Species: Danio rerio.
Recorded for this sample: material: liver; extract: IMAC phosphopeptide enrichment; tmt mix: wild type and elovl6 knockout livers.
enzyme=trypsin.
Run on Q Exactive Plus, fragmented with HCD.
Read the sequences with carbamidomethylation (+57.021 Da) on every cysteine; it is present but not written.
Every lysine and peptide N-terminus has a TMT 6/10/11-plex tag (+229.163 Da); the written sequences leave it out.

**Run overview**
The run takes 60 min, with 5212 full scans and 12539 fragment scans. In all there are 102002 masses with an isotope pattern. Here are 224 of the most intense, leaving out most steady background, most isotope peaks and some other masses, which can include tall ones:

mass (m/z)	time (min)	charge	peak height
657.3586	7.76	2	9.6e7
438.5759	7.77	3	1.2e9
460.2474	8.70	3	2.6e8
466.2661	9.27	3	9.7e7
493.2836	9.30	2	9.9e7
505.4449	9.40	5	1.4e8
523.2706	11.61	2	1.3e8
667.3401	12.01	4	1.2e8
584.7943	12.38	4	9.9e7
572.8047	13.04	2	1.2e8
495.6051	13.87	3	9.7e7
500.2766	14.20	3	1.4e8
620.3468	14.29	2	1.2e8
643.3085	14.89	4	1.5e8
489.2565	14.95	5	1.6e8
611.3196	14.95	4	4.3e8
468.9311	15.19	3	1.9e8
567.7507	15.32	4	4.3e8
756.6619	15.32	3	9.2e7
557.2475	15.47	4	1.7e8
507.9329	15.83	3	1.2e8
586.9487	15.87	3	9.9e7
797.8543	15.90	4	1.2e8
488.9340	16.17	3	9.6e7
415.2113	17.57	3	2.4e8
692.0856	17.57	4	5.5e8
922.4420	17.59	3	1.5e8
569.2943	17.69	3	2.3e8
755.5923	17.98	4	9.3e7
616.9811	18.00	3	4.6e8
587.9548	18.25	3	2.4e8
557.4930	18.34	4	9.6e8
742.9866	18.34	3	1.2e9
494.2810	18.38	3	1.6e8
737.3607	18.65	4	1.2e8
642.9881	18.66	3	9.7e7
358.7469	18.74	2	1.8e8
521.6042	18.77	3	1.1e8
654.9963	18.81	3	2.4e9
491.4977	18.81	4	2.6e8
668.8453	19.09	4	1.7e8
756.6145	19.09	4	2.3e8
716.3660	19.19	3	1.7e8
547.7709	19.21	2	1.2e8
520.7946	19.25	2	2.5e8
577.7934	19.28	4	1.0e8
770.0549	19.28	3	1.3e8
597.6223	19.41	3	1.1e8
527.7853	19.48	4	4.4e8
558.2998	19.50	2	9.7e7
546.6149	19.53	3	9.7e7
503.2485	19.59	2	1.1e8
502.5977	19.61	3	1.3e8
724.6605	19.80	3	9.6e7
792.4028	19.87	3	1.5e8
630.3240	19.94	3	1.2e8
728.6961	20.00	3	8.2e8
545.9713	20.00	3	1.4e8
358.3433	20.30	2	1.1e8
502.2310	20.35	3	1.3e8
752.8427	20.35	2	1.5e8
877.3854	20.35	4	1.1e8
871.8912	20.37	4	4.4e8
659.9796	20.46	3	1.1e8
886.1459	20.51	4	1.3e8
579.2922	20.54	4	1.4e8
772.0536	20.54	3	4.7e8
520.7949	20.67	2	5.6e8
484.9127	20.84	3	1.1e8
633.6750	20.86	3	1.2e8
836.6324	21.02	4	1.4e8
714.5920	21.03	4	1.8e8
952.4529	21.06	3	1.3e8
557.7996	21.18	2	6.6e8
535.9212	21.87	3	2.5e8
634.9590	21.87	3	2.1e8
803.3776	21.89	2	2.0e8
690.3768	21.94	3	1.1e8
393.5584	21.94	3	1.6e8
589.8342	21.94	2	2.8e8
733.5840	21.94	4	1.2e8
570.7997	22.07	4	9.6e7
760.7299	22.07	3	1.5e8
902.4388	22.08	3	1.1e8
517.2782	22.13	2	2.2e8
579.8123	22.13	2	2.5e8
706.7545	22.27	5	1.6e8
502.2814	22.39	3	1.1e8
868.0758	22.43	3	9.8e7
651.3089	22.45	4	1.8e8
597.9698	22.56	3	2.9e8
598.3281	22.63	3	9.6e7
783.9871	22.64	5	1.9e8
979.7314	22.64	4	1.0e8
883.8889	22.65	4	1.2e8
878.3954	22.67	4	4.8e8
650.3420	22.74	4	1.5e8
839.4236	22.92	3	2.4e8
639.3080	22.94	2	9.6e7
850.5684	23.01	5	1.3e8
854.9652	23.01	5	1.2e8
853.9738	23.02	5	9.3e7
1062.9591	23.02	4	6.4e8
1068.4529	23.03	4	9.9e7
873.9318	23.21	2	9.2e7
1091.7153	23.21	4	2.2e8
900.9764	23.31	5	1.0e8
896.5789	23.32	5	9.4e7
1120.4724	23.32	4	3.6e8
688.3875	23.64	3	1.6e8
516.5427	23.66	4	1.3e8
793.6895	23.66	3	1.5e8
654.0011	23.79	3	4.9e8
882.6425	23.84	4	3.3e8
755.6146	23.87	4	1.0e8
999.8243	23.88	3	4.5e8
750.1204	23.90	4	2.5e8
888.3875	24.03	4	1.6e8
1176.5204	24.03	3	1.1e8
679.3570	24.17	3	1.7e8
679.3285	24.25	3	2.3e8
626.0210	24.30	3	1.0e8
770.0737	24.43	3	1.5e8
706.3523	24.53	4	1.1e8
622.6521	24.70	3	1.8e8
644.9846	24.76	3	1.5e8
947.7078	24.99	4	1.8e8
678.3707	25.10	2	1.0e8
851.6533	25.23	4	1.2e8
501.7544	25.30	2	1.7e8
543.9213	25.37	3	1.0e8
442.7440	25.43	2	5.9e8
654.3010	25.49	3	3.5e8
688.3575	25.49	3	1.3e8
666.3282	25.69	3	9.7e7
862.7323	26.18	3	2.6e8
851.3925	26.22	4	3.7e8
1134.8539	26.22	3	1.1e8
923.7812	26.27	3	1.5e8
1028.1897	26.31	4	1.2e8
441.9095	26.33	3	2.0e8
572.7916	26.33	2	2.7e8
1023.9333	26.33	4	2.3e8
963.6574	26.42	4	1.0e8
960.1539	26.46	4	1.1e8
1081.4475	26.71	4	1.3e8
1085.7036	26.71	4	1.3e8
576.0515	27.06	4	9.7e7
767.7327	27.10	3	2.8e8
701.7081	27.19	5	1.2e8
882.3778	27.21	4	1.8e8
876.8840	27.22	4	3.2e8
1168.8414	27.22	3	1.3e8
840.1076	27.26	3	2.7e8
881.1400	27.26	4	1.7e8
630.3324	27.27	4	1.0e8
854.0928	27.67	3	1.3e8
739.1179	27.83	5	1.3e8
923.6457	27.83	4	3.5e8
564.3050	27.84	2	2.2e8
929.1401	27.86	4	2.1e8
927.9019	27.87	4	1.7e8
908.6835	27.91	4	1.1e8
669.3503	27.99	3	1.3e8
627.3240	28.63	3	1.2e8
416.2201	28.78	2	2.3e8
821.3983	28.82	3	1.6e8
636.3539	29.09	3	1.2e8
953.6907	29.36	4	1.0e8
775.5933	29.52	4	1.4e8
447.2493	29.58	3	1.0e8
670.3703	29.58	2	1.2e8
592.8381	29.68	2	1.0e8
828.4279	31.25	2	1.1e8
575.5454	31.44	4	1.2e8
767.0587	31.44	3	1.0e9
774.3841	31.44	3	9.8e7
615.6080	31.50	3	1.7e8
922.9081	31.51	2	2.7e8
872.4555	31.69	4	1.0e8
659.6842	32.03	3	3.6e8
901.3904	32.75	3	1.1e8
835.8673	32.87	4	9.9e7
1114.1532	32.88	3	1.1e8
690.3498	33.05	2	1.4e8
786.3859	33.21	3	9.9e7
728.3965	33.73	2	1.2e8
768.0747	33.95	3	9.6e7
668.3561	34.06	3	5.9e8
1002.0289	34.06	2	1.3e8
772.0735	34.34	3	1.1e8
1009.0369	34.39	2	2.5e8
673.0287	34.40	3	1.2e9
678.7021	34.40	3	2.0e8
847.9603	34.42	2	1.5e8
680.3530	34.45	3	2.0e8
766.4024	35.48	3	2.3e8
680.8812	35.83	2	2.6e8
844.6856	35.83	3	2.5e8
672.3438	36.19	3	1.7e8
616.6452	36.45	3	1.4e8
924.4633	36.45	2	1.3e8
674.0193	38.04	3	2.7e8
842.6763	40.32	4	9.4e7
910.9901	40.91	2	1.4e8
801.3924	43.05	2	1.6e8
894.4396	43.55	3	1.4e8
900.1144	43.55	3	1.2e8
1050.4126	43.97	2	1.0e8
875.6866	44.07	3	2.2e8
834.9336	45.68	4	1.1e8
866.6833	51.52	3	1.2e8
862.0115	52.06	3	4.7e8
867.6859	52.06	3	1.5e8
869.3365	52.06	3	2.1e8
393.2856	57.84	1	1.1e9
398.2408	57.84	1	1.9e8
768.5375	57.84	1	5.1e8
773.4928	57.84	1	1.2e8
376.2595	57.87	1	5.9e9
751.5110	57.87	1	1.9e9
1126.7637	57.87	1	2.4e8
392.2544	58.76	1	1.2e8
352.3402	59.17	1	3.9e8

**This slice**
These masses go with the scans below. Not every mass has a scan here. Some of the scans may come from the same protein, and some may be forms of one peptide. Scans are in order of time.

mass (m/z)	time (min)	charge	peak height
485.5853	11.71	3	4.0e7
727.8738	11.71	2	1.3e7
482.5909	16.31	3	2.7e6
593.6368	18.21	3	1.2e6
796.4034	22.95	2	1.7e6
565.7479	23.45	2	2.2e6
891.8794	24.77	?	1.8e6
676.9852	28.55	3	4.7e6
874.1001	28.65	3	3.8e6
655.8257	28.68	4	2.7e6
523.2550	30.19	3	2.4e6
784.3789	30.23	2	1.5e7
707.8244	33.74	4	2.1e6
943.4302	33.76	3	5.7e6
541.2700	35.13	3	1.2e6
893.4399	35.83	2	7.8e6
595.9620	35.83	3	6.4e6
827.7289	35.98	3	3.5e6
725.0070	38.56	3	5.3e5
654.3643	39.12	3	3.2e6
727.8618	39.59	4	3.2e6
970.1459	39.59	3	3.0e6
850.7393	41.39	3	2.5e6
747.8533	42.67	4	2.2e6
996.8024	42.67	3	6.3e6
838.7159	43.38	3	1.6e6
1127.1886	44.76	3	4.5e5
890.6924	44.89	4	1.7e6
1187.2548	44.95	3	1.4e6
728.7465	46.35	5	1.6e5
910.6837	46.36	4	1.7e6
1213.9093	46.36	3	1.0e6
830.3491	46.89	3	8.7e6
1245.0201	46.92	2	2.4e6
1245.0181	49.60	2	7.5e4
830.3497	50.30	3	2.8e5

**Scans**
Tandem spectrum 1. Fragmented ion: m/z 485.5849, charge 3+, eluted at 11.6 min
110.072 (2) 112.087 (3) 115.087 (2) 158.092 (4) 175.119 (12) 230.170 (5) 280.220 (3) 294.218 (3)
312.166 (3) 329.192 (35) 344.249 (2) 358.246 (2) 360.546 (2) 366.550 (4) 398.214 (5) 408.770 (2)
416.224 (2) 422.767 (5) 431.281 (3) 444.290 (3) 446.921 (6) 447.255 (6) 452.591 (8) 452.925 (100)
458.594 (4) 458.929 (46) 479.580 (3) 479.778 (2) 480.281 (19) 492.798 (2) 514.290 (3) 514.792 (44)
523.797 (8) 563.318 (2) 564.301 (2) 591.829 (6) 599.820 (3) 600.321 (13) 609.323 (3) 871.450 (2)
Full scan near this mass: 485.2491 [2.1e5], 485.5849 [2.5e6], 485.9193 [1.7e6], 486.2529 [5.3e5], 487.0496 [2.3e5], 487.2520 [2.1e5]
Leading candidate: KQEDS[Phospho]PGR (very strong)
Source protein: Mitotic deacetylase-associated SANT domain protein (mideasb, A0AC58HPL0)
Peak assignments: imm. R-NH3 at 112.087, y1-NH3 at 158.092, y1 at 175.119, cleaved tag at 230.170, b1++ at 294.218, y3-NH3 at 312.166, y3 at 329.192, b2++ at 358.246, y4-H3PO4 at 398.214, b3++ at 422.767, parent-H3PO4+++ at 452.925, parent-H2O+++ at 479.580, b4++ at 480.281, b5-H3PO4++ at 514.792, b6-H3PO4++ at 563.318, b7-H3PO4++ at 591.829

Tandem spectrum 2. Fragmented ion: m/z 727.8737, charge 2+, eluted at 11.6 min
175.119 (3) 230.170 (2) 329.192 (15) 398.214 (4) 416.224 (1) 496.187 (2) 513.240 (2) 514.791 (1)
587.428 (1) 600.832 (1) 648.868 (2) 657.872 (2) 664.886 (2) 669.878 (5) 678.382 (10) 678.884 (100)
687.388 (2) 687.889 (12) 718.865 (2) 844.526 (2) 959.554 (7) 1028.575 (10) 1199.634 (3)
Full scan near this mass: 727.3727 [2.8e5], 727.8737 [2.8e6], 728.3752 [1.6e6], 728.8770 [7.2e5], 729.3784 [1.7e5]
Leading candidate: KQEDS[Phospho]PGR (very strong)
Source protein: Mitotic deacetylase-associated SANT domain protein (mideasb, A0AC58HPL0)
Peak assignments: y1 at 175.119, cleaved tag at 230.170, y3 at 329.192, y4-H3PO4 at 398.214, y4 at 496.187, y5-H3PO4 at 513.240, b5-H3PO4++ at 514.791, b1 at 587.428, parent-H3PO4++ at 678.884, parent-H2O++ at 718.865, b3 at 844.526, b4 at 959.554, b5-H3PO4 at 1028.575

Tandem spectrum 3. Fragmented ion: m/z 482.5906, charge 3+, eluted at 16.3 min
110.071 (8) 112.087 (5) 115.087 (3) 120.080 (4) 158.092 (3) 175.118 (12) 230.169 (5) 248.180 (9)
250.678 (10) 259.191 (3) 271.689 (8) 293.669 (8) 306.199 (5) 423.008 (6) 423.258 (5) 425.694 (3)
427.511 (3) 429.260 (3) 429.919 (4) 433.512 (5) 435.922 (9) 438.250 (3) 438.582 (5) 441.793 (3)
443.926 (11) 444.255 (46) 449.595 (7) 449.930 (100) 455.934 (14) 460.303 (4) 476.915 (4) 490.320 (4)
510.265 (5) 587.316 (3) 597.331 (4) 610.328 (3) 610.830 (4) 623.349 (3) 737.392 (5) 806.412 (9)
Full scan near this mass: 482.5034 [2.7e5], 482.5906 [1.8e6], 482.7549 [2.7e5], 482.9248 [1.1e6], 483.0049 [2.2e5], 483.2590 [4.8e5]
Leading candidate: RRS[Phospho]NIFTSR (weak); RRS[Phospho]NLFTSR (weak)
Source protein: Arf-GAP with GTPase, ANK repeat and PH domain-containing protein 3 (agap3, A0A8M3AZA0)
Peak assignments (first sequence): imm. R-NH3 at 112.087, imm. F at 120.080, y1-NH3 at 158.092, y1 at 175.118, cleaved tag at 230.169, b2++ at 271.689, b3-H3PO4++ at 306.199, parent-H3PO4+++ at 449.930, parent-NH3+++ at 476.915, y4 at 510.265, y5 at 623.349, y6 at 737.392, y7-H3PO4 at 806.412

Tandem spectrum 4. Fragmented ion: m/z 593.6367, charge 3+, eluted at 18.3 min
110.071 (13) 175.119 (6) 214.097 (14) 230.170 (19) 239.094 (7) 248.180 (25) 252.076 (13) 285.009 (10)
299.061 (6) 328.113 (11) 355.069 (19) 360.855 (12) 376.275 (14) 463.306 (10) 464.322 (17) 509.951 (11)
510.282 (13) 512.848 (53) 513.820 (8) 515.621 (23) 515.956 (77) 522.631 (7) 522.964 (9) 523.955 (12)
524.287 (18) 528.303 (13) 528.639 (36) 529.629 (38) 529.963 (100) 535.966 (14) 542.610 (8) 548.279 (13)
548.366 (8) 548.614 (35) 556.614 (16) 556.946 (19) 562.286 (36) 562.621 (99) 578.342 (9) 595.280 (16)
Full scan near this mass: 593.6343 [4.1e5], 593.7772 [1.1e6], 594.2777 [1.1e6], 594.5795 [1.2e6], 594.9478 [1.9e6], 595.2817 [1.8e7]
Leading candidate: no reliable match

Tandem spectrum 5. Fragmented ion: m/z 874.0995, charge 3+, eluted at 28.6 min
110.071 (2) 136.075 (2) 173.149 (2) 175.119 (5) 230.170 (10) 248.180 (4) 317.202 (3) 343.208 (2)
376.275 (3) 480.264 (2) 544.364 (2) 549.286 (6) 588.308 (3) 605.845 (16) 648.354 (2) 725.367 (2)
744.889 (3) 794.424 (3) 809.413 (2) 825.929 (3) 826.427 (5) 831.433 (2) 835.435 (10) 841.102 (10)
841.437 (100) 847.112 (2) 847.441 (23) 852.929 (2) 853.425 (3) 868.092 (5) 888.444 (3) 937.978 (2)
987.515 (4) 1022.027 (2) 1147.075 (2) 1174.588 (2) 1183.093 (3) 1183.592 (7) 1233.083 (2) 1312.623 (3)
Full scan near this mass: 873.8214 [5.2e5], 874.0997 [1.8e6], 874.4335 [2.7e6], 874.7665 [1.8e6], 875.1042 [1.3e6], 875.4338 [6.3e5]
Leading candidate: SYS[Phospho]VVASEYDKQHSASPAR (very strong)
Source protein: E3 ubiquitin-protein ligase MYCBP2 (mycbp2, F1RD40)
Peak assignments: imm. H at 110.071, imm. Y at 136.075, y1 at 175.119, cleaved tag at 230.170, b1 at 317.202, y3 at 343.208, b2 at 480.264, b3-H3PO4 at 549.286, y6 at 588.308, y9++ at 605.845, b4-H3PO4 at 648.354, y7 at 725.367, y11++ at 744.889, y12++ at 809.413, parent-H3PO4+++ at 841.437, y13++ at 852.929, y8 at 853.425, parent-H2O+++ at 868.092, y14++ at 888.444, y15++ at 937.978, y16++ at 987.515, y17-H3PO4++ at 1022.027, b18-H3PO4++ at 1174.588, b10-H3PO4 at 1312.623

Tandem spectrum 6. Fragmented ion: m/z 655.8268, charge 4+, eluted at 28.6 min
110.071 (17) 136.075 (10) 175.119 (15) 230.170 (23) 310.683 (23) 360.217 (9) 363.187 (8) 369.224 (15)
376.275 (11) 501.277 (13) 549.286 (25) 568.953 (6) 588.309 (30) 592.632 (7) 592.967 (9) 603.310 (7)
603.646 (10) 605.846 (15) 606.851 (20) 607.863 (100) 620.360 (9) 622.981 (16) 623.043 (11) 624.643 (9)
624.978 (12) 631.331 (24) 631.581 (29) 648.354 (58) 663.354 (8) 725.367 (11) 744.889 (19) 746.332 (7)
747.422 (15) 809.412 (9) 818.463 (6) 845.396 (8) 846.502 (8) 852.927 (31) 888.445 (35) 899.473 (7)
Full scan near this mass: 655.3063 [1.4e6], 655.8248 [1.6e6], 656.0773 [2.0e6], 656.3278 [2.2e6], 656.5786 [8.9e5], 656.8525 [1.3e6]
Same neutral mass as scan 5, in a different charge state and at about the same time. A modification may sit on another residue here, which would move the fragments between the two sites. Shared peaks include scan 5's y1, y6, y7, y9++, y11++, y12++, y13++ and y14++.
Leading candidate: S[Phospho]YSVVASEYDKQHSASPAR (weak); SYS[Phospho]VVASEYDKQHSASPAR (weak)
Source protein: E3 ubiquitin-protein ligase MYCBP2 (mycbp2, F1RD40)
Peak assignments (first sequence): imm. H at 110.071, imm. Y at 136.075, y1 at 175.119, cleaved tag at 230.170, y7++ at 363.187, y5 at 501.277, b3-H3PO4 at 549.286, y13+++ at 568.953, y6 at 588.309, y14+++ at 592.632, y14+++ M+1 at 592.967, y9++ at 605.846, parent-H3PO4++++ at 631.331, parent-H3PO4++++ M+1 at 631.581, b4-H3PO4 at 648.354, y10++ at 663.354, y7 at 725.367, y11++ at 744.889, b4 at 746.332, b5-H3PO4 at 747.422, y12++ at 809.412, b6-H3PO4 at 818.463, b5 at 845.396, y13++ at 852.927, y14++ at 888.445, b12-H3PO4++ at 899.473

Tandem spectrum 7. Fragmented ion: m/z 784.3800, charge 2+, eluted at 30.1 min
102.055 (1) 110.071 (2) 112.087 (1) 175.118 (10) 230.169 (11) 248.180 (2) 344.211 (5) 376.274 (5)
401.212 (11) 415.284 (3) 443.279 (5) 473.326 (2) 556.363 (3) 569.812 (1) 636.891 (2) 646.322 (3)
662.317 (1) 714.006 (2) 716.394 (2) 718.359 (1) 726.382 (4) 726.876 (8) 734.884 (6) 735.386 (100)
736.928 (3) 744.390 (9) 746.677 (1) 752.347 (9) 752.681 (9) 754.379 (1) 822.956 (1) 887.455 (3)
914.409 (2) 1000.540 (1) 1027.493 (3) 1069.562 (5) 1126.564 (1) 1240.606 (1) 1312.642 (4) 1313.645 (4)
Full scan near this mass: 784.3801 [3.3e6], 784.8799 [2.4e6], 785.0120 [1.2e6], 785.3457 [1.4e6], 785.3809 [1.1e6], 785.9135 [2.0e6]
Leading candidate: NVLCGNIS[Phospho]PER (very strong)
Source protein: Transcription elongation factor (tcea2, F1QTS2)
Peak assignments: imm. E at 102.055, imm. R-NH3 at 112.087, y1 at 175.118, cleaved tag at 230.169, b1 at 344.211, y3 at 401.212, a2 at 415.284, b2 at 443.279, b3 at 556.363, b4 at 716.394, parent-H3PO4++ at 735.386, y7-H3PO4 at 754.379, b6 at 887.455, y8-H3PO4 at 914.409, b7 at 1000.540, y9-H3PO4 at 1027.493, b8-H3PO4 at 1069.562, y10-H3PO4 at 1126.564

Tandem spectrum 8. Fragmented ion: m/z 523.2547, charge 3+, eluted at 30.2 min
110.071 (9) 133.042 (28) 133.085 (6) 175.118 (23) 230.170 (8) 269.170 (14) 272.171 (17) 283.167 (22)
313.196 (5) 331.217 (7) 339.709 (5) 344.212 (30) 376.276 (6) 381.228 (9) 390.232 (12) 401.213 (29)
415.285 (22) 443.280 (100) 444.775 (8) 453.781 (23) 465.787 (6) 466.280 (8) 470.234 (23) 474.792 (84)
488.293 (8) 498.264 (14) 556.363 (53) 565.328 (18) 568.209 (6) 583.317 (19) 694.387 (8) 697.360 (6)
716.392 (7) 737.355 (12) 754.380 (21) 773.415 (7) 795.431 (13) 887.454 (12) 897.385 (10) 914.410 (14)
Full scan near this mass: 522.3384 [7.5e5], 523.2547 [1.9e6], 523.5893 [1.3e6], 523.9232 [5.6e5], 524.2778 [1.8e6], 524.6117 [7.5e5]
The same neutral mass as scan 7, at another charge and at about the same time. Recurring here: that scan's b1, b2, b3, b4, b6, y1 and y3.
Leading candidate: NVLCGNIS[Phospho]PER (very strong)
Source protein: Transcription elongation factor (tcea2, F1QTS2)
Peak assignments: imm. C(cam) at 133.042, y1 at 175.118, cleaved tag at 230.170, b1 at 344.212, y3 at 401.213, a2 at 415.285, b2 at 443.280, y4-H3PO4 at 470.234, b3 at 556.363, y4 at 568.209, y5-H3PO4 at 583.317, y6-H3PO4 at 697.360, b4 at 716.392, y7-H3PO4 at 754.380, b5 at 773.415, b6 at 887.454, y8-H3PO4 at 914.410

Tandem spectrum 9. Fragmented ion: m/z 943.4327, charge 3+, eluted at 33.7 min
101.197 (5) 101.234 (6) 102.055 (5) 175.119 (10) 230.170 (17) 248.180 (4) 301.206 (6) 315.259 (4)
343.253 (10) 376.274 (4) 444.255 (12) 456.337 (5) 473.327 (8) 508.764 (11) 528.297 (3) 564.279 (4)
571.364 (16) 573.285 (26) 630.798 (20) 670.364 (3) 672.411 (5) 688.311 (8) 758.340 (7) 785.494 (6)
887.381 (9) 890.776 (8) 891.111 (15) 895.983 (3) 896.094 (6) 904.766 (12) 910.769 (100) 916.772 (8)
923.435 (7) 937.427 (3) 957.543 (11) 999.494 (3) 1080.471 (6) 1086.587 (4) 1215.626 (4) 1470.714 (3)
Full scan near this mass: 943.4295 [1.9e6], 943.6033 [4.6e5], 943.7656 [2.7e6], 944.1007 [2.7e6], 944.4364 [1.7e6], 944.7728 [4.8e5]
Leading candidate: LIDTLGDEEGT[Phospho]DDEGGGGSTRPATR (very strong)
Source protein: Bromodomain and WD repeat-containing protein 3 (brwd1, A0A8M1QKF7)
Peak assignments: imm. E at 102.055, y1 at 175.119, cleaved tag at 230.170, a1 at 315.259, b1 at 343.253, y4 at 444.255, b2 at 456.337, y11++ at 508.764, y12-H2O++ at 564.279, b3 at 571.364, y12++ at 573.285, y13++ at 630.798, b4 at 672.411, y14++ at 688.311, y16-H3PO4++ at 758.340, b5 at 785.494, y18-H3PO4++ at 887.381, parent-H3PO4+++ at 910.769, parent-H2O+++ at 937.427, b7 at 957.543, y11-NH3 at 999.494, y22-H3PO4++ at 1080.471, b8 at 1086.587, b9 at 1215.626, b12-H3PO4 at 1470.714

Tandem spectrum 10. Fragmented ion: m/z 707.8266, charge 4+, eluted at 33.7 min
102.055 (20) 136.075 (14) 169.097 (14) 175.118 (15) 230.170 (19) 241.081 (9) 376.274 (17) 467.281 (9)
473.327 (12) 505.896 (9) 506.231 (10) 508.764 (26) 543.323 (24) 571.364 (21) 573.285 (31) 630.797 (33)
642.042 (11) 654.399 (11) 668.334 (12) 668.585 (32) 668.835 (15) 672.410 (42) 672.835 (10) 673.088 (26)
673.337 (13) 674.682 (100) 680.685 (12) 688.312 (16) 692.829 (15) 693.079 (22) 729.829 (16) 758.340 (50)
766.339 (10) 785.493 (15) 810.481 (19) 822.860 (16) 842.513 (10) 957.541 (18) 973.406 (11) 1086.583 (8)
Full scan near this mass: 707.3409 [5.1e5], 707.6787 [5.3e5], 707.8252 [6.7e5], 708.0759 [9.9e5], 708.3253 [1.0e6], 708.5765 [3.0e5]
Same neutral mass as scan 9, at another charge and at about the same time. The peaks in common include that scan's b5, b7, b8, y1, y11++, y12++, y13++ and y14++.
Leading candidate: LIDTLGDEEGT[Phospho]DDEGGGGSTRPATR (very strong)
Source protein: Bromodomain and WD repeat-containing protein 3 (brwd1, A0A8M1QKF7)
Peak assignments: imm. E at 102.055, int(PA) at 169.097, y1 at 175.118, cleaved tag at 230.170, y11++ at 508.764, b3 at 571.364, y12++ at 573.285, y13++ at 630.797, b4-H2O at 654.399, b4 at 672.410, y14++ at 688.312, y15-H3PO4++ at 729.829, y16-H3PO4++ at 758.340, b5 at 785.493, y17-H3PO4++ at 822.860, b6 at 842.513, b7 at 957.541, y20-H3PO4++ at 973.406, b8 at 1086.583

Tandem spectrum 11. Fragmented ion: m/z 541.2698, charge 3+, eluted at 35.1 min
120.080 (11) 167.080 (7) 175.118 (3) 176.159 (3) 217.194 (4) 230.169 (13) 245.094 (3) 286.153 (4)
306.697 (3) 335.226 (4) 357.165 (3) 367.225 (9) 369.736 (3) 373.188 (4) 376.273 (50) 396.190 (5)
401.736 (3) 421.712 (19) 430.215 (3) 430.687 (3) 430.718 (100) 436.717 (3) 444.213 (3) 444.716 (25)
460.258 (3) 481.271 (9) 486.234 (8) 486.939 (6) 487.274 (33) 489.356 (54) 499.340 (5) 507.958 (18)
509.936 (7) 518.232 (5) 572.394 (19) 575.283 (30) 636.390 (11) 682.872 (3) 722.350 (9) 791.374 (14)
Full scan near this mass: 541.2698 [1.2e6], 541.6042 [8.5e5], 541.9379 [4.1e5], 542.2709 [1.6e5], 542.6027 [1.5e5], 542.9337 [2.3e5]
Leading candidate: TEDFS[Phospho]PM[Oxidation]IK (very strong)
Source protein: Glucocorticoid receptor (nr3c1, Q1XHK0)
Peak assignments: imm. F at 120.080, cleaved tag at 230.169, y4-CH4SO++ at 335.226, y4++ at 367.225, y1 at 376.273, y5-H3PO4++ at 401.736, b2 at 460.258, y2 at 489.356, y3-CH4SO at 572.394, b3 at 575.283, y3 at 636.390, b4 at 722.350, b5-H3PO4 at 791.374

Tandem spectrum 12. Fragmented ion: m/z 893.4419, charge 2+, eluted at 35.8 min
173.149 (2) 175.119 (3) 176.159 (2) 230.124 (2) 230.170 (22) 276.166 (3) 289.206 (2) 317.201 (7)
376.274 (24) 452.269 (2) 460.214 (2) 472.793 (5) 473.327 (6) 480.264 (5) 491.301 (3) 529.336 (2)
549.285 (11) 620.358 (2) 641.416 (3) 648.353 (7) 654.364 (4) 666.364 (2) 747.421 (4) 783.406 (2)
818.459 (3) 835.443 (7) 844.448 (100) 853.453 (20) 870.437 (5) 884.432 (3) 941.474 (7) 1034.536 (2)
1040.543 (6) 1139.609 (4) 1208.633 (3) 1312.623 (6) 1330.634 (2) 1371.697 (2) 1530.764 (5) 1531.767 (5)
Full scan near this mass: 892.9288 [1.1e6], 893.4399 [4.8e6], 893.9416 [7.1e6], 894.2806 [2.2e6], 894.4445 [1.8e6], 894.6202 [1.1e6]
Leading candidate: SYS[Phospho]VVASEYDK (very strong)
Source protein: E3 ubiquitin-protein ligase MYCBP2 (mycbp2, F1RD40)
Peak assignments: cleaved tag at 230.170, a1 at 289.206, b1 at 317.201, y1 at 376.274, a2 at 452.269, b2 at 480.264, y2 at 491.301, b3-H3PO4 at 549.285, b4-H3PO4 at 648.353, y3 at 654.364, b5-H3PO4 at 747.421, y4 at 783.406, b6-H3PO4 at 818.459, parent-H3PO4++ at 844.448, y5 at 870.437, parent-H2O++ at 884.432, y6 at 941.474, b8-H3PO4 at 1034.536, y7 at 1040.543, y8 at 1139.609, y9-H3PO4 at 1208.633, b10-H3PO4 at 1312.623, y10-H3PO4 at 1371.697

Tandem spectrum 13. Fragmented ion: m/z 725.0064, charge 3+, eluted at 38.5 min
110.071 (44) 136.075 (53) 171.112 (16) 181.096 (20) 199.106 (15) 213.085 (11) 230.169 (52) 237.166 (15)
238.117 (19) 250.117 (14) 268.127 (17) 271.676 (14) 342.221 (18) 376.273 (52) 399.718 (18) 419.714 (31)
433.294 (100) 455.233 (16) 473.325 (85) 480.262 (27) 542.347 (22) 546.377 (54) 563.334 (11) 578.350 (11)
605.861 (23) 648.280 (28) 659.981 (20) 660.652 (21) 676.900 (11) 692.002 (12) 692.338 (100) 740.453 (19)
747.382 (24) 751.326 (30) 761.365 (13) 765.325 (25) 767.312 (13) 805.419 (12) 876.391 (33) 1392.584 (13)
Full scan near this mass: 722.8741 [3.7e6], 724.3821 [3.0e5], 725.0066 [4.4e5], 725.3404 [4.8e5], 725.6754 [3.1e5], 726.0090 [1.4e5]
Leading candidate: GDMDLDQDS[Phospho]FGHIGK (very strong)
Source protein: Glucocorticoid receptor (nr3c1, Q1XHK0)
Peak assignments: imm. H at 110.071, int(IG) at 171.112, cleaved tag at 230.169, y4++ at 342.221, y1 at 376.273, y2 at 433.294, int(FGHI) at 455.233, y3 at 546.377, b4 at 648.280, parent-H3PO4+++ at 692.338, y5 at 740.453, b5 at 761.365, b12-H3PO4++ at 765.325, b6 at 876.391, b11-H3PO4 at 1392.584

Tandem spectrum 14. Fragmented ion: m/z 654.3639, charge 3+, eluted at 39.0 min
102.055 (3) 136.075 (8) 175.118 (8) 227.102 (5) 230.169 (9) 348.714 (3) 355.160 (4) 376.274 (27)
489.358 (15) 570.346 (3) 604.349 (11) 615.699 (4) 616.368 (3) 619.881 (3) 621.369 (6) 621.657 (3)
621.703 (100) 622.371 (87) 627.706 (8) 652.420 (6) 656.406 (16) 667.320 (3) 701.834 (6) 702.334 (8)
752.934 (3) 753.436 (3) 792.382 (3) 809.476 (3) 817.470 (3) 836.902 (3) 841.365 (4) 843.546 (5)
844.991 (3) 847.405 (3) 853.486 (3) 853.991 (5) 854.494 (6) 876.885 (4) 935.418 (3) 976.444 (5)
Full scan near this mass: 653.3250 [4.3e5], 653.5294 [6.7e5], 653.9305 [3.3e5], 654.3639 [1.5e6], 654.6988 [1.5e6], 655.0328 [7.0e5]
Leading candidate: PTQS[Phospho]VLVRDPSLLAR (weak); PT[Phospho]QSVLVRDPSLLAR (very weak)
Source protein: Peroxisomal membrane protein 2 (pxmp2, Q66HU7)
Peak assignments (first sequence): y1 at 175.118, cleaved tag at 230.169, y10++ at 570.346, b9-H3PO4++ at 604.349, y11++ at 619.881, parent-H3PO4+++ at 621.703, y6 at 656.406, b12-H3PO4++ at 752.934, y7-H2O at 753.436, b13-H3PO4++ at 809.476, b14-H3PO4++ at 844.991

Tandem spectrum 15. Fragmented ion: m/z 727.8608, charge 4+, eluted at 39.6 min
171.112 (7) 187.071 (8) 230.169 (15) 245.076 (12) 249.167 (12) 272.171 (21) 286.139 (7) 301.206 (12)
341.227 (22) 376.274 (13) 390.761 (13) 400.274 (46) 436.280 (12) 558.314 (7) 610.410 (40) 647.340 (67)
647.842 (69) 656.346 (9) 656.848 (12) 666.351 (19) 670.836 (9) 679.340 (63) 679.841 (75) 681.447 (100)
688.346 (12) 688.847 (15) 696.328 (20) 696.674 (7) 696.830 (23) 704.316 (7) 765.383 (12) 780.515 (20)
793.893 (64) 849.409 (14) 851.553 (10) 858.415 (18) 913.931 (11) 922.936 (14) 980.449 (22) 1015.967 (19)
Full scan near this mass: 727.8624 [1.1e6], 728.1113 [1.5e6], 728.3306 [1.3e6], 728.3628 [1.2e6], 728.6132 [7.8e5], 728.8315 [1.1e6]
Leading candidate: AVPIAVADEEGS[Phospho]ESEEDELKPR (strong); AVPIAVADEEGSES[Phospho]EEDELKPR (very weak)
Source protein: Ubiquitin carboxyl-terminal hydrolase 20 (usp20, A5PN09)
Peak assignments (first sequence): int(AV) at 171.112, int(AD) at 187.071, cleaved tag at 230.169, int(DE) at 245.076, y2 at 272.171, int(VAD) at 286.139, b1 at 301.206, b2 at 400.274, y5++ at 436.280, y7++ at 558.314, b4 at 610.410, y9++ at 666.351, b5 at 681.447, y11-H3PO4++ at 765.383, b6 at 780.515, y12-H3PO4++ at 793.893, b7 at 851.553, y13-H3PO4++ at 858.415, y14-H3PO4++ at 922.936, y15-H3PO4++ at 980.449, y16-H3PO4++ at 1015.967

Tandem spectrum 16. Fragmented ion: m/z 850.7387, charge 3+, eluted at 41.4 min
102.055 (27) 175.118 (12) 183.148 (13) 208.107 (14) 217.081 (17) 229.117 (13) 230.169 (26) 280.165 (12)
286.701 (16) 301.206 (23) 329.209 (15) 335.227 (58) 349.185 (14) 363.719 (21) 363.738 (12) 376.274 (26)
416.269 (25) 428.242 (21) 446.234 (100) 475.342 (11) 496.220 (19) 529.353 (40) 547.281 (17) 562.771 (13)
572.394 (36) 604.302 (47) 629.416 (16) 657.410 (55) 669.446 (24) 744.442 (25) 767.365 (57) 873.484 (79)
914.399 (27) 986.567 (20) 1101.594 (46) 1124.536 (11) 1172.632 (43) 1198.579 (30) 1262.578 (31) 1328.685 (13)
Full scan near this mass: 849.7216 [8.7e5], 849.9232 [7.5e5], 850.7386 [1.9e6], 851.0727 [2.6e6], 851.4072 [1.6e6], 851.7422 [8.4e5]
Leading candidate: SVLQSEIDASS[Phospho]PLM[Oxidation]YGTPSSR (strong); SVLQSEIDAS[Phospho]SPLM[Oxidation]YGTPSSR (very weak)
Source protein: DNA replication licensing factor MCM4 (mcm4, Q6NZV2)
Peak assignments (first sequence): imm. E at 102.055, y1 at 175.118, int(SE) at 217.081, int(ID) at 229.117, cleaved tag at 230.169, y3 at 349.185, b2 at 416.269, y4 at 446.234, b3 at 529.353, y5 at 547.281, y10++ at 562.771, y6 at 604.302, a4 at 629.416, b4 at 657.410, b5 at 744.442, y7 at 767.365, b6 at 873.484, y8 at 914.399, b7 at 986.567, b8 at 1101.594, y10 at 1124.536, b9 at 1172.632, b11-H3PO4 at 1328.685

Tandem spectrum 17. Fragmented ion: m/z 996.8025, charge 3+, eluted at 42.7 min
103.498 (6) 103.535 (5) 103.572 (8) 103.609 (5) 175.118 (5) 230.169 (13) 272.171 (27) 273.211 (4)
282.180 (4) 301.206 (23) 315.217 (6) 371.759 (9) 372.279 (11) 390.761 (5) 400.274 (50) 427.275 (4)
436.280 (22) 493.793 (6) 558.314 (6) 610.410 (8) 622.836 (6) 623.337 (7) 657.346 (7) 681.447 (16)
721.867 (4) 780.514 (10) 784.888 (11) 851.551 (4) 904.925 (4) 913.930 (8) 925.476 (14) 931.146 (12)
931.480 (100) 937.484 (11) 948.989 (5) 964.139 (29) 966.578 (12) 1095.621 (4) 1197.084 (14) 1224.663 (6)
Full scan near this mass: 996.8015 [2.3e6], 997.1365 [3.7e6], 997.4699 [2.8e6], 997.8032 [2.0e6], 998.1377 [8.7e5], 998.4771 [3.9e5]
Relative to scan 15, the neutral mass is about 79.97 Da heavier. Shared peaks include scan 15's b2, b4, b5, b6, b7, y2, y5++ and y7++.
Leading candidate: AVPIAVADEEGS[Phospho]ES[Phospho]EEDELKPR (very strong)
Source protein: Ubiquitin carboxyl-terminal hydrolase 20 (usp20, A5PN09)
Peak assignments: y1 at 175.118, cleaved tag at 230.169, y2 at 272.171, a1 at 273.211, int(PIA) at 282.180, b1 at 301.206, y3++ at 315.217, y4++ at 371.759, a2 at 372.279, b2 at 400.274, y5-H2O++ at 427.275, y5++ at 436.280, y6++ at 493.793, y7++ at 558.314, b4 at 610.410, y8++ at 622.836, y8++ M+1 at 623.337, y9-H3PO4++ at 657.346, b5 at 681.447, y10-H3PO4++ at 721.867, b6 at 780.514, b7 at 851.551, parent-H3PO4+++ at 964.139, b8 at 966.578, b9 at 1095.621, b10 at 1224.663

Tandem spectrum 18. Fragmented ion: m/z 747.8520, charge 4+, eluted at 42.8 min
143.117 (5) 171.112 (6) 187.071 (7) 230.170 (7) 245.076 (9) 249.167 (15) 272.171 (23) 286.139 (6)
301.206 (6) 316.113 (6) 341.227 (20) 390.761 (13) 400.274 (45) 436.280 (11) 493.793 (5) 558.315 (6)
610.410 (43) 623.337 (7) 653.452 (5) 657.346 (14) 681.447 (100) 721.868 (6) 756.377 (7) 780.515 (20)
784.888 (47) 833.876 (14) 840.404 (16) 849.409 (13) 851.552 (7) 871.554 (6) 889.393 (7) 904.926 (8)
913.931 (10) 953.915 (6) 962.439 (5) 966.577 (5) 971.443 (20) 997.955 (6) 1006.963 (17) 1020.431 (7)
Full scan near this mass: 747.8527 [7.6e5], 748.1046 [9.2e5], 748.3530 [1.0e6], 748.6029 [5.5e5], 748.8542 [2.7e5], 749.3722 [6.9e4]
The same neutral mass as scan 17, in a different charge state and at about the same time. The peaks in common include scan 17's b5, b6, b7, b8, y2, y5++, y6++ and y7++.
Leading candidate: AVPIAVADEEGS[Phospho]ES[Phospho]EEDELKPR (very strong)
Source protein: Ubiquitin carboxyl-terminal hydrolase 20 (usp20, A5PN09)
Peak assignments: int(AV-CO) at 143.117, int(AV) at 171.112, int(AD) at 187.071, cleaved tag at 230.170, int(DE) at 245.076, y2 at 272.171, int(VAD) at 286.139, b1 at 301.206, int(ADE) at 316.113, b2 at 400.274, y5++ at 436.280, y6++ at 493.793, y7++ at 558.315, b4 at 610.410, a5 at 653.452, y9-H3PO4++ at 657.346, b5 at 681.447, y10-H3PO4++ at 721.868, b6 at 780.515, y12-H3PO4++ at 833.876, b7 at 851.552, y5 at 871.554, b8 at 966.577, y15-H3PO4++ at 1020.431

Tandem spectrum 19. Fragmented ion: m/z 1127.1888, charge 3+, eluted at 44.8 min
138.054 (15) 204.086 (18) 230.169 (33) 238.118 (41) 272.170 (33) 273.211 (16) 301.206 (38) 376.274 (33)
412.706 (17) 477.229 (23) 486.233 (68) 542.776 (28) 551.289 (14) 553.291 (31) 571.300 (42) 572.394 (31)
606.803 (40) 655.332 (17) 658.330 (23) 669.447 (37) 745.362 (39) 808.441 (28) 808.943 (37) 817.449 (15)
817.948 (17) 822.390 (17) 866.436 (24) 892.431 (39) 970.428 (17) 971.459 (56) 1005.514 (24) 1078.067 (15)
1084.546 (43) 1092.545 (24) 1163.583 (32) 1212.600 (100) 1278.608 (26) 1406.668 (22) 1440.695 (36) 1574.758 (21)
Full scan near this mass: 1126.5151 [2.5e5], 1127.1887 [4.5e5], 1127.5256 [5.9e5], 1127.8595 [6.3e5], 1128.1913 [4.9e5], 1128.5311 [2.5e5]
Leading candidate: AHDTSTELQPMPTS[Phospho]PAQDASLFSSPMAPR (strong)
Source protein: DNA replication licensing factor MCM4 (mcm4, Q6NZV2)
Peak assignments: cleaved tag at 230.169, y2 at 272.170, a1 at 273.211, b1 at 301.206, b6-H2O++ at 412.706, b7-H2O++ at 477.229, b7++ at 486.233, b8++ at 542.776, b3 at 553.291, y5 at 571.300, b9++ at 606.803, b10++ at 655.332, y6 at 658.330, y7 at 745.362, y16-H3PO4++ at 822.390, y8 at 892.431, y18++ at 970.428, b7 at 971.459, y9 at 1005.514, b8 at 1084.546, y10 at 1092.545, y11 at 1163.583, b9 at 1212.600, y12 at 1278.608, y13 at 1406.668, b11 at 1440.695, y15 at 1574.758

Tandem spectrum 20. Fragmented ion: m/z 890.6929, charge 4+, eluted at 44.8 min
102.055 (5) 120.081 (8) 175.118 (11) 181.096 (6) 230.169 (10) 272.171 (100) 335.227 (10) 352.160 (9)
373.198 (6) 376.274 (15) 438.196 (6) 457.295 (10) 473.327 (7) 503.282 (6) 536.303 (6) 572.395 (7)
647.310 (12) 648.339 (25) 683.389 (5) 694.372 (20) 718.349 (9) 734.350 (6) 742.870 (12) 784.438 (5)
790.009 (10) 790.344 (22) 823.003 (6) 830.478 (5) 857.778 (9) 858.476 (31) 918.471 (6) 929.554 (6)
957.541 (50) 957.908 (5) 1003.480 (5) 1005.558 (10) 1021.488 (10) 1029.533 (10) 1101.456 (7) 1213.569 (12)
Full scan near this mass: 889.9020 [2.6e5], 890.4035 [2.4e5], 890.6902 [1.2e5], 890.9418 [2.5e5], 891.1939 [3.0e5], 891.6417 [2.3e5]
Leading candidate: TTSEPLVPQGS[Phospho]PPTSSLSPPSSSPTIAPYDPR (weak); TTSEPLVPQGSPPTSSLS[Phospho]PPSSSPTIAPYDPR (very weak); TTSEPLVPQGSPPTS[Phospho]SLSPPSSSPTIAPYDPR (very weak); TTSEPLVPQGSPPTSS[Phospho]LSPPSSSPTIAPYDPR (very weak)
Source protein: Zinc finger CCCH domain-containing protein 4 (zc3h4, E7FGZ9)
Peak assignments (first sequence): imm. E at 102.055, y1 at 175.118, cleaved tag at 230.169, y2 at 272.171, y5 at 647.310, b4 at 648.339, y6 at 718.349, y14-NH3++ at 734.350, y14++ at 742.870, a6 at 830.478, b6 at 858.476, b7 at 957.541, y9 at 1029.533

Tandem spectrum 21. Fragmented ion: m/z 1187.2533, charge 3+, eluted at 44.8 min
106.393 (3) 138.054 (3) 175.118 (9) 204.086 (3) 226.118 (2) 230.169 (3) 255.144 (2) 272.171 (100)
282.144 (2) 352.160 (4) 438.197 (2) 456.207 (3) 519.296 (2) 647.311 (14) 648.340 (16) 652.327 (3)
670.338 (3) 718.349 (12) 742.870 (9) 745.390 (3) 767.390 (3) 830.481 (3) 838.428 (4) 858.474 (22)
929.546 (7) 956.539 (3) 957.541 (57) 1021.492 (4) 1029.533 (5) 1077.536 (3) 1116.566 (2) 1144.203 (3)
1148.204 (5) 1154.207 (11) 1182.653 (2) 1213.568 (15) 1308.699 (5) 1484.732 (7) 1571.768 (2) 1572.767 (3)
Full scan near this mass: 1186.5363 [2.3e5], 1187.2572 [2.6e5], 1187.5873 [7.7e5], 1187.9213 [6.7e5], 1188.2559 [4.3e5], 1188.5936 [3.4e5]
Leading candidate: TTSEPLVPQGS[Phospho]PPTSSLSPPSSSPTIAPYDPR (strong)
Source protein: Zinc finger CCCH domain-containing protein 4 (zc3h4, E7FGZ9)
Peak assignments: y1 at 175.118, int(PQ) at 226.118, cleaved tag at 230.169, y2-NH3 at 255.144, y2 at 272.171, int(SPP) at 282.144, int(PPSSS) at 456.207, b3 at 519.296, y5 at 647.311, b4 at 648.340, y6 at 718.349, y14++ at 742.870, b5 at 745.390, a6 at 830.481, b6 at 858.474, a7 at 929.546, b7 at 957.541, y9 at 1029.533, y21++ at 1077.536, y10 at 1116.566, b9 at 1182.653, b11-H3PO4 at 1308.699, y14 at 1484.732, y15 at 1571.768, y15 M+1 at 1572.767

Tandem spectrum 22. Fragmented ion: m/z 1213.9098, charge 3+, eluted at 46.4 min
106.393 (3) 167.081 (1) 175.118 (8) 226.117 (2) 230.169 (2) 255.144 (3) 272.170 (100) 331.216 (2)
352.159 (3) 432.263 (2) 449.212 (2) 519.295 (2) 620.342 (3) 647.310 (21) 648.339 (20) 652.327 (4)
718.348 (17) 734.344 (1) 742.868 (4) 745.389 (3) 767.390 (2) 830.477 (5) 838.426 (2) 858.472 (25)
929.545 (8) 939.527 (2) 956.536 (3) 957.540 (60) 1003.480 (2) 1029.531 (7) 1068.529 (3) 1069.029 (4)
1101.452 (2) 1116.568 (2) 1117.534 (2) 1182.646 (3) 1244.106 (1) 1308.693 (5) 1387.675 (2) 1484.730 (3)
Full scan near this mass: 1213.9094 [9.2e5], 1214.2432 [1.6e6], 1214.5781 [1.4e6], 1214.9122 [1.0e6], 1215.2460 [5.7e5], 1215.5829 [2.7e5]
Compared with scan 21, the neutral mass is about 79.97 Da heavier. Shared peaks include scan 21's y1, y2, y5, y6, y9, y10, y14 and y14++.
Leading candidate: TTSEPLVPQGS[Phospho]PPTSSLS[Phospho]PPSSSPTIAPYDPR (weak); TTSEPLVPQGS[Phospho]PPTSS[Phospho]LSPPSSSPTIAPYDPR (very weak); TTSEPLVPQGS[Phospho]PPTS[Phospho]SLSPPSSSPTIAPYDPR (very weak); TTSEPLVPQGS[Phospho]PPT[Phospho]SSLSPPSSSPTIAPYDPR (very weak)
Source protein: Zinc finger CCCH domain-containing protein 4 (zc3h4, E7FGZ9)
Peak assignments (first sequence): y1 at 175.118, int(PQ) at 226.117, cleaved tag at 230.169, y2-NH3 at 255.144, y2 at 272.170, b1 at 331.216, b2 at 432.263, b3 at 519.295, a4 at 620.342, y5 at 647.310, b4 at 648.339, y6 at 718.348, y14++ at 742.868, b5 at 745.389, a6 at 830.477, b6 at 858.472, a7 at 929.545, b7-H2O at 939.527, b7 at 957.540, y9 at 1029.531, y21-H3PO4++ at 1068.529, y21-H3PO4++ M+1 at 1069.029, y10 at 1116.568, b9 at 1182.646, b11-H3PO4 at 1308.693, y13 at 1387.675, y14 at 1484.730

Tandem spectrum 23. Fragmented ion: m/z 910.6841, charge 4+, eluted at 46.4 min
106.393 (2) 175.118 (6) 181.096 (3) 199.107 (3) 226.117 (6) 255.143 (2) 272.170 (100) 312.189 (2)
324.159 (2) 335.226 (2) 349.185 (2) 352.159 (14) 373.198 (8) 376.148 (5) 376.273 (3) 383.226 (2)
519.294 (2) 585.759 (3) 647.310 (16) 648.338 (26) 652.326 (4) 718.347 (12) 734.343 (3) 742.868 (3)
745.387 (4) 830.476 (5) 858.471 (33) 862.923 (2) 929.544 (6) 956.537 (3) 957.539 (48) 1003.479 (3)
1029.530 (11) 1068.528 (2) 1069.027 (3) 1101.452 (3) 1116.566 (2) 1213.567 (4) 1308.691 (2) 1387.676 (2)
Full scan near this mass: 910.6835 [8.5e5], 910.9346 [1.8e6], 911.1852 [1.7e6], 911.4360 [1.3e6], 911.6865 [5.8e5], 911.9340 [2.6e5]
Compared with scan 21, the neutral mass is about 79.97 Da heavier. Shared peaks include scan 21's b7, y1, y2, y5, y6, y9, y10 and y14++.
Leading candidate: TTSEPLVPQGS[Phospho]PPTSSLS[Phospho]PPSSSPTIAPYDPR (weak); TTSEPLVPQGS[Phospho]PPTSS[Phospho]LSPPSSSPTIAPYDPR (very weak); TTSEPLVPQGS[Phospho]PPTS[Phospho]SLSPPSSSPTIAPYDPR (very weak); TTSEPLVPQGS[Phospho]PPT[Phospho]SSLSPPSSSPTIAPYDPR (very weak)
Source protein: Zinc finger CCCH domain-containing protein 4 (zc3h4, E7FGZ9)
Peak assignments (first sequence): y1 at 175.118, int(PT-H2O) at 181.096, int(PT) at 199.107, int(PQ) at 226.117, y2-NH3 at 255.143, y2 at 272.170, int(PTI) at 312.189, y5++ at 324.159, int(PYD) at 376.148, int(PTIA) at 383.226, b3 at 519.294, y5 at 647.310, b4 at 648.338, y6 at 718.347, y14++ at 742.868, b5 at 745.387, a6 at 830.476, b6 at 858.471, a7 at 929.544, b7 at 957.539, y9 at 1029.530, y21-H3PO4++ at 1068.528, y21-H3PO4++ M+1 at 1069.027, y10 at 1116.566, b11-H3PO4 at 1308.691, y13 at 1387.676

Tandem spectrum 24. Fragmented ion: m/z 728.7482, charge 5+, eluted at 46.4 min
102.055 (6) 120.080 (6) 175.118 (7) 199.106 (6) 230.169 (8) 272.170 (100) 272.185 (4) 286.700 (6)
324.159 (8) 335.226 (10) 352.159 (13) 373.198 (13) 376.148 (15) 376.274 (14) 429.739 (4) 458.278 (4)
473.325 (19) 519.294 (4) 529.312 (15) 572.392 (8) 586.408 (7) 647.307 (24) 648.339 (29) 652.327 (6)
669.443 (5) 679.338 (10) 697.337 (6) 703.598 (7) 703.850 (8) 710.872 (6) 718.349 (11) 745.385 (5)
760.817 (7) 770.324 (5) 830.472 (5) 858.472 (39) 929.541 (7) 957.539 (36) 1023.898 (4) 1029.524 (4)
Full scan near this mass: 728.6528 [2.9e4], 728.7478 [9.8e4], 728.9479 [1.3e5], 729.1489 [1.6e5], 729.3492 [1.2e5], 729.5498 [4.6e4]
Leading candidate: TTSEPLVPQGS[Phospho]PPTSSLSPPSSS[Phospho]PTIAPYDPR (very weak); TTSEPLVPQGS[Phospho]PPTSSLS[Phospho]PPSSSPTIAPYDPR (very weak); TTSEPLVPQGSPPTSSLS[Phospho]PPSSS[Phospho]PTIAPYDPR (very weak)
Source protein: Zinc finger CCCH domain-containing protein 4 (zc3h4, E7FGZ9), if the peptide is right
Peak assignments (first sequence): imm. E at 102.055, y1 at 175.118, int(PT) at 199.106, cleaved tag at 230.169, y2 at 272.170, y5++ at 324.159, int(PYD) at 376.148, b3 at 519.294, y5 at 647.307, b4 at 648.339, y6 at 718.349, b5 at 745.385, a6 at 830.472, b6 at 858.472, a7 at 929.541, b7 at 957.539, y9 at 1029.524

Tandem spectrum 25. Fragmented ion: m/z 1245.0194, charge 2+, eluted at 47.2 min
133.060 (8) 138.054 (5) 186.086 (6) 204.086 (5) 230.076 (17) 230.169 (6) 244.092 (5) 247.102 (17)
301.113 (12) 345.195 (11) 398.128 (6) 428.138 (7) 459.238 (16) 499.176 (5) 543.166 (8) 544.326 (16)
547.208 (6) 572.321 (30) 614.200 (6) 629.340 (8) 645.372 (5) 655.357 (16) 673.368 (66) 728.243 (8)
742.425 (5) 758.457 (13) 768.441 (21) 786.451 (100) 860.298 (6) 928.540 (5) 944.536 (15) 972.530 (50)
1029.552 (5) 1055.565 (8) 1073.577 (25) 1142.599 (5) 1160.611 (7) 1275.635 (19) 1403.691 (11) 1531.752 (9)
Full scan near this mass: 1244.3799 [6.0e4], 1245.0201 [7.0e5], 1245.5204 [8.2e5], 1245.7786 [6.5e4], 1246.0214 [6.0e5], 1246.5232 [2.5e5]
Leading candidate: DNLTLWTSDQQDS[Phospho]EGGDANN (very strong)
Source protein: 14-3-3 protein eta (ywhah, Q7T3G2)
Peak assignments: y1 at 133.060, int(AN) at 186.086, y2-NH3 at 230.076, cleaved tag at 230.169, int(DQ) at 244.092, y2 at 247.102, y3-NH3 at 301.113, b1 at 345.195, b2 at 459.238, a3 at 544.326, y6 at 547.208, b3 at 572.321, a4 at 645.372, b4-H2O at 655.357, b4 at 673.368, a5 at 758.457, b5-H2O at 768.441, b5 at 786.451, y9-H3PO4 at 860.298, a6 at 944.536, b6 at 972.530, b7-H2O at 1055.565, b7 at 1073.577, b8-H2O at 1142.599, b8 at 1160.611, b9 at 1275.635, b10 at 1403.691, b11 at 1531.752

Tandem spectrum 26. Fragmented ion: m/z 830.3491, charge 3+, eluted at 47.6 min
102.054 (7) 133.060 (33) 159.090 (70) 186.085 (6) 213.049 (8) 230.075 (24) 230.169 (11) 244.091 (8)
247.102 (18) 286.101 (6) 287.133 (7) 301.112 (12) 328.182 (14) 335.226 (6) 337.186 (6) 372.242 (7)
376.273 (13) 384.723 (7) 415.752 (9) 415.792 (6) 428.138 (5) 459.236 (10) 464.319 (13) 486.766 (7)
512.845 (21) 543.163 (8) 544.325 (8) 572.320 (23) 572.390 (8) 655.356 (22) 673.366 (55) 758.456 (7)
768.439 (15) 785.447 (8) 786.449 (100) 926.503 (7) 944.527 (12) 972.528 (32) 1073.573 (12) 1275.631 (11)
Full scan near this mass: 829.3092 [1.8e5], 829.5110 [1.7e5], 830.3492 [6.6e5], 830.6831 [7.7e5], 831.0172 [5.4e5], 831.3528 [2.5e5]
The same neutral mass as scan 25, at another charge and at about the same time. Recurring here: that scan's b3, b4, b5, b6, b7, b9, y1 and y2.
Leading candidate: DNLTLWTSDQQDS[Phospho]EGGDANN (strong)
Source protein: 14-3-3 protein eta (ywhah, Q7T3G2)
Peak assignments: imm. E at 102.054, y1 at 133.060, imm. W at 159.090, int(AN) at 186.085, y2-NH3 at 230.075, cleaved tag at 230.169, int(DQ) at 244.091, y2 at 247.102, y3-NH3 at 301.112, b2 at 459.236, a3 at 544.325, b3 at 572.320, b4-H2O at 655.356, b4 at 673.366, a5 at 758.456, b5-H2O at 768.439, b5 at 786.449, a6 at 944.527, b6 at 972.528, b7 at 1073.573, b9 at 1275.631

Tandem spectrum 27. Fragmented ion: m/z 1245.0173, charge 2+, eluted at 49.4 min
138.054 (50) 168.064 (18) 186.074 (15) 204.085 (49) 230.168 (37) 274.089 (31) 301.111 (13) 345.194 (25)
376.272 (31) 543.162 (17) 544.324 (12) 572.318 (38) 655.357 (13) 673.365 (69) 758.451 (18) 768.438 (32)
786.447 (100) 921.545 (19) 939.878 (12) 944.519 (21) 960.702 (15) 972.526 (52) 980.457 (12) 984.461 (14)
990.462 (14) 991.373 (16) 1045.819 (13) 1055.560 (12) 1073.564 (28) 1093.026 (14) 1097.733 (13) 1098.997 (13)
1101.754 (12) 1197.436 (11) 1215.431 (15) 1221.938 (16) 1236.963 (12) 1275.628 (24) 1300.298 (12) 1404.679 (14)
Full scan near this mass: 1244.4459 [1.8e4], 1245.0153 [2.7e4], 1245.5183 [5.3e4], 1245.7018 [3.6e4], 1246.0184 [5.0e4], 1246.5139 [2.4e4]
Same precursor as scan 25, but 2 min later. Shared peaks include that scan's b1, b3, b4, b5, b6, b7 and b9.
Leading candidate: DNLTLWTSDQQDS[Phospho]EGGDANN (strong)
Source protein: 14-3-3 protein eta (ywhah, Q7T3G2)
Peak assignments: cleaved tag at 230.168, y3-NH3 at 301.111, b1 at 345.194, a3 at 544.324, b3 at 572.318, b4-H2O at 655.357, b4 at 673.365, a5 at 758.451, b5-H2O at 768.438, b5 at 786.447, b6 at 972.526, b7-H2O at 1055.560, b7 at 1073.564, b9 at 1275.628

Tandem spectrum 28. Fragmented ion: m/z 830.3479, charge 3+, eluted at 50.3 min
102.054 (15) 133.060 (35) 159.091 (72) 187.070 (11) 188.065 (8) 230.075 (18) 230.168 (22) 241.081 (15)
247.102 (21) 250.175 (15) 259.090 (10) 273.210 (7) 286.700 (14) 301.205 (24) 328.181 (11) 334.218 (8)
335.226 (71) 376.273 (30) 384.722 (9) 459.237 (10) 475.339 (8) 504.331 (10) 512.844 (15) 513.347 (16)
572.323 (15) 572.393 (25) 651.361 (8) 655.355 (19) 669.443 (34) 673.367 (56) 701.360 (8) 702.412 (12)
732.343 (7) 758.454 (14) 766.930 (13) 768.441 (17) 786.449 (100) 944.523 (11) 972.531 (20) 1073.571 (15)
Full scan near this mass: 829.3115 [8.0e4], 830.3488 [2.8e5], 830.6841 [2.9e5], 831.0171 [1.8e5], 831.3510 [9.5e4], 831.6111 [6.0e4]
Same neutral mass as scan 27, in a different charge state. Recurring here: scan 27's b3, b4, b5, b6 and b7.
Leading candidate: DNLTLWTSDQQDS[Phospho]EGGDANN (weak); DNLTLWTS[Phospho]DQQDSEGGDANN (very weak)
Source protein: 14-3-3 protein eta (ywhah, Q7T3G2)
Peak assignments (first sequence): imm. E at 102.054, y1 at 133.060, imm. W at 159.091, int(EG) at 187.070, y2-NH3 at 230.075, cleaved tag at 230.168, y2 at 247.102, b2 at 459.237, b3 at 572.323, b4-H2O at 655.355, b4 at 673.367, a5 at 758.454, b5-H2O at 768.441, b5 at 786.449, b6 at 972.531, b7 at 1073.571

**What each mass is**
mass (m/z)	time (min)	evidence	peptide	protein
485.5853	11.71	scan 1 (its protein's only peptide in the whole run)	KQEDS[Phospho]PGR	mideasb (rests on one peptide)
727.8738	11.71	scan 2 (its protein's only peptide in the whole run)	KQEDS[Phospho]PGR	mideasb (rests on one peptide)
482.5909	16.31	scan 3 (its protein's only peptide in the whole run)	RRS[Phospho]NIFTSR (I or L uncertain)	agap3 (rests on one peptide)
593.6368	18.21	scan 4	no label	-
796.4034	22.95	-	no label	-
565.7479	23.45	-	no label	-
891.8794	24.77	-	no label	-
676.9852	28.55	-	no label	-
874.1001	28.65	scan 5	SYS[Phospho]VVASEYDKQHSASPAR	mycbp2
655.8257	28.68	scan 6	S[Phospho]YSVVASEYDKQHSASPAR (site uncertain)	mycbp2
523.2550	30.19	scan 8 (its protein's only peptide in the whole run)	NVLCGNIS[Phospho]PER	tcea2 (rests on one peptide)
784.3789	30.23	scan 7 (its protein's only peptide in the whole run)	NVLCGNIS[Phospho]PER	tcea2 (rests on one peptide)
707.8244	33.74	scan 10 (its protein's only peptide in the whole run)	LIDTLGDEEGT[Phospho]DDEGGGGSTRPATR	brwd1 (rests on one peptide)
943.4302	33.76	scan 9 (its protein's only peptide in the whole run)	LIDTLGDEEGT[Phospho]DDEGGGGSTRPATR	brwd1 (rests on one peptide)
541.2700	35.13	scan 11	TEDFS[Phospho]PM[Oxidation]IK	nr3c1
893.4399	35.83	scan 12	SYS[Phospho]VVASEYDK	mycbp2
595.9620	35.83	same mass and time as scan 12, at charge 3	SYS[Phospho]VVASEYDK	mycbp2
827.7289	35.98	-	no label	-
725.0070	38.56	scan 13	GDMDLDQDS[Phospho]FGHIGK	nr3c1
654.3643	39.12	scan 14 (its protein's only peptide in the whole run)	PTQS[Phospho]VLVRDPSLLAR (site uncertain)	pxmp2 (rests on one peptide)
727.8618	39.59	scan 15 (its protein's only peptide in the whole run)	AVPIAVADEEGS[Phospho]ESEEDELKPR (site uncertain)	usp20 (rests on one peptide)
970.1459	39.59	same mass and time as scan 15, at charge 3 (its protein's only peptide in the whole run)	AVPIAVADEEGS[Phospho]ESEEDELKPR (site uncertain)	usp20 (rests on one peptide)
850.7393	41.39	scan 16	SVLQSEIDASS[Phospho]PLM[Oxidation]YGTPSSR (site uncertain)	mcm4
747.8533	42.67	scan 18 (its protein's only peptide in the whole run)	AVPIAVADEEGS[Phospho]ES[Phospho]EEDELKPR	usp20 (rests on one peptide)
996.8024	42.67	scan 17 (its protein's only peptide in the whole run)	AVPIAVADEEGS[Phospho]ES[Phospho]EEDELKPR	usp20 (rests on one peptide)
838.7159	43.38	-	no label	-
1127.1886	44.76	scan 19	AHDTSTELQPMPTS[Phospho]PAQDASLFSSPMAPR	mcm4
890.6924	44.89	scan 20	TTSEPLVPQGS[Phospho]PPTSSLSPPSSSPTIAPYDPR (site uncertain)	zc3h4
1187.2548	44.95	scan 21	TTSEPLVPQGS[Phospho]PPTSSLSPPSSSPTIAPYDPR	zc3h4
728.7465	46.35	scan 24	TTSEPLVPQGS[Phospho]PPTSSLSPPSSS[Phospho]PTIAPYDPR (only a guess)	zc3h4, if the peptide is right
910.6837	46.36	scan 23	TTSEPLVPQGS[Phospho]PPTSSLS[Phospho]PPSSSPTIAPYDPR (site uncertain)	zc3h4
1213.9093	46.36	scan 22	TTSEPLVPQGS[Phospho]PPTSSLS[Phospho]PPSSSPTIAPYDPR (site uncertain)	zc3h4
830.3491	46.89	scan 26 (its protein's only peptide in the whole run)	DNLTLWTSDQQDS[Phospho]EGGDANN	ywhah (rests on one peptide)
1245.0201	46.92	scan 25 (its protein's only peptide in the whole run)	DNLTLWTSDQQDS[Phospho]EGGDANN	ywhah (rests on one peptide)
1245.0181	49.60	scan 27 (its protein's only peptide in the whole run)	DNLTLWTSDQQDS[Phospho]EGGDANN	ywhah (rests on one peptide)
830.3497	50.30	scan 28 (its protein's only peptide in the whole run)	DNLTLWTSDQQDS[Phospho]EGGDANN (site uncertain)	ywhah (rests on one peptide)

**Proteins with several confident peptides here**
- Scans 5, 6 and 12: 2 peptides of E3 ubiquitin-protein ligase MYCBP2 (mycbp2, F1RD40). These scans cover residues 3375-3393 of its 4574 residues.
- Scans 11 and 13: 2 peptides of Glucocorticoid receptor (nr3c1, Q1XHK0). These scans cover residues 144-167 of its 746 residues.
- Scans 16 and 19: 2 peptides of DNA replication licensing factor MCM4 (mcm4, Q6NZV2). These scans cover residues 31-80 of its 845 residues.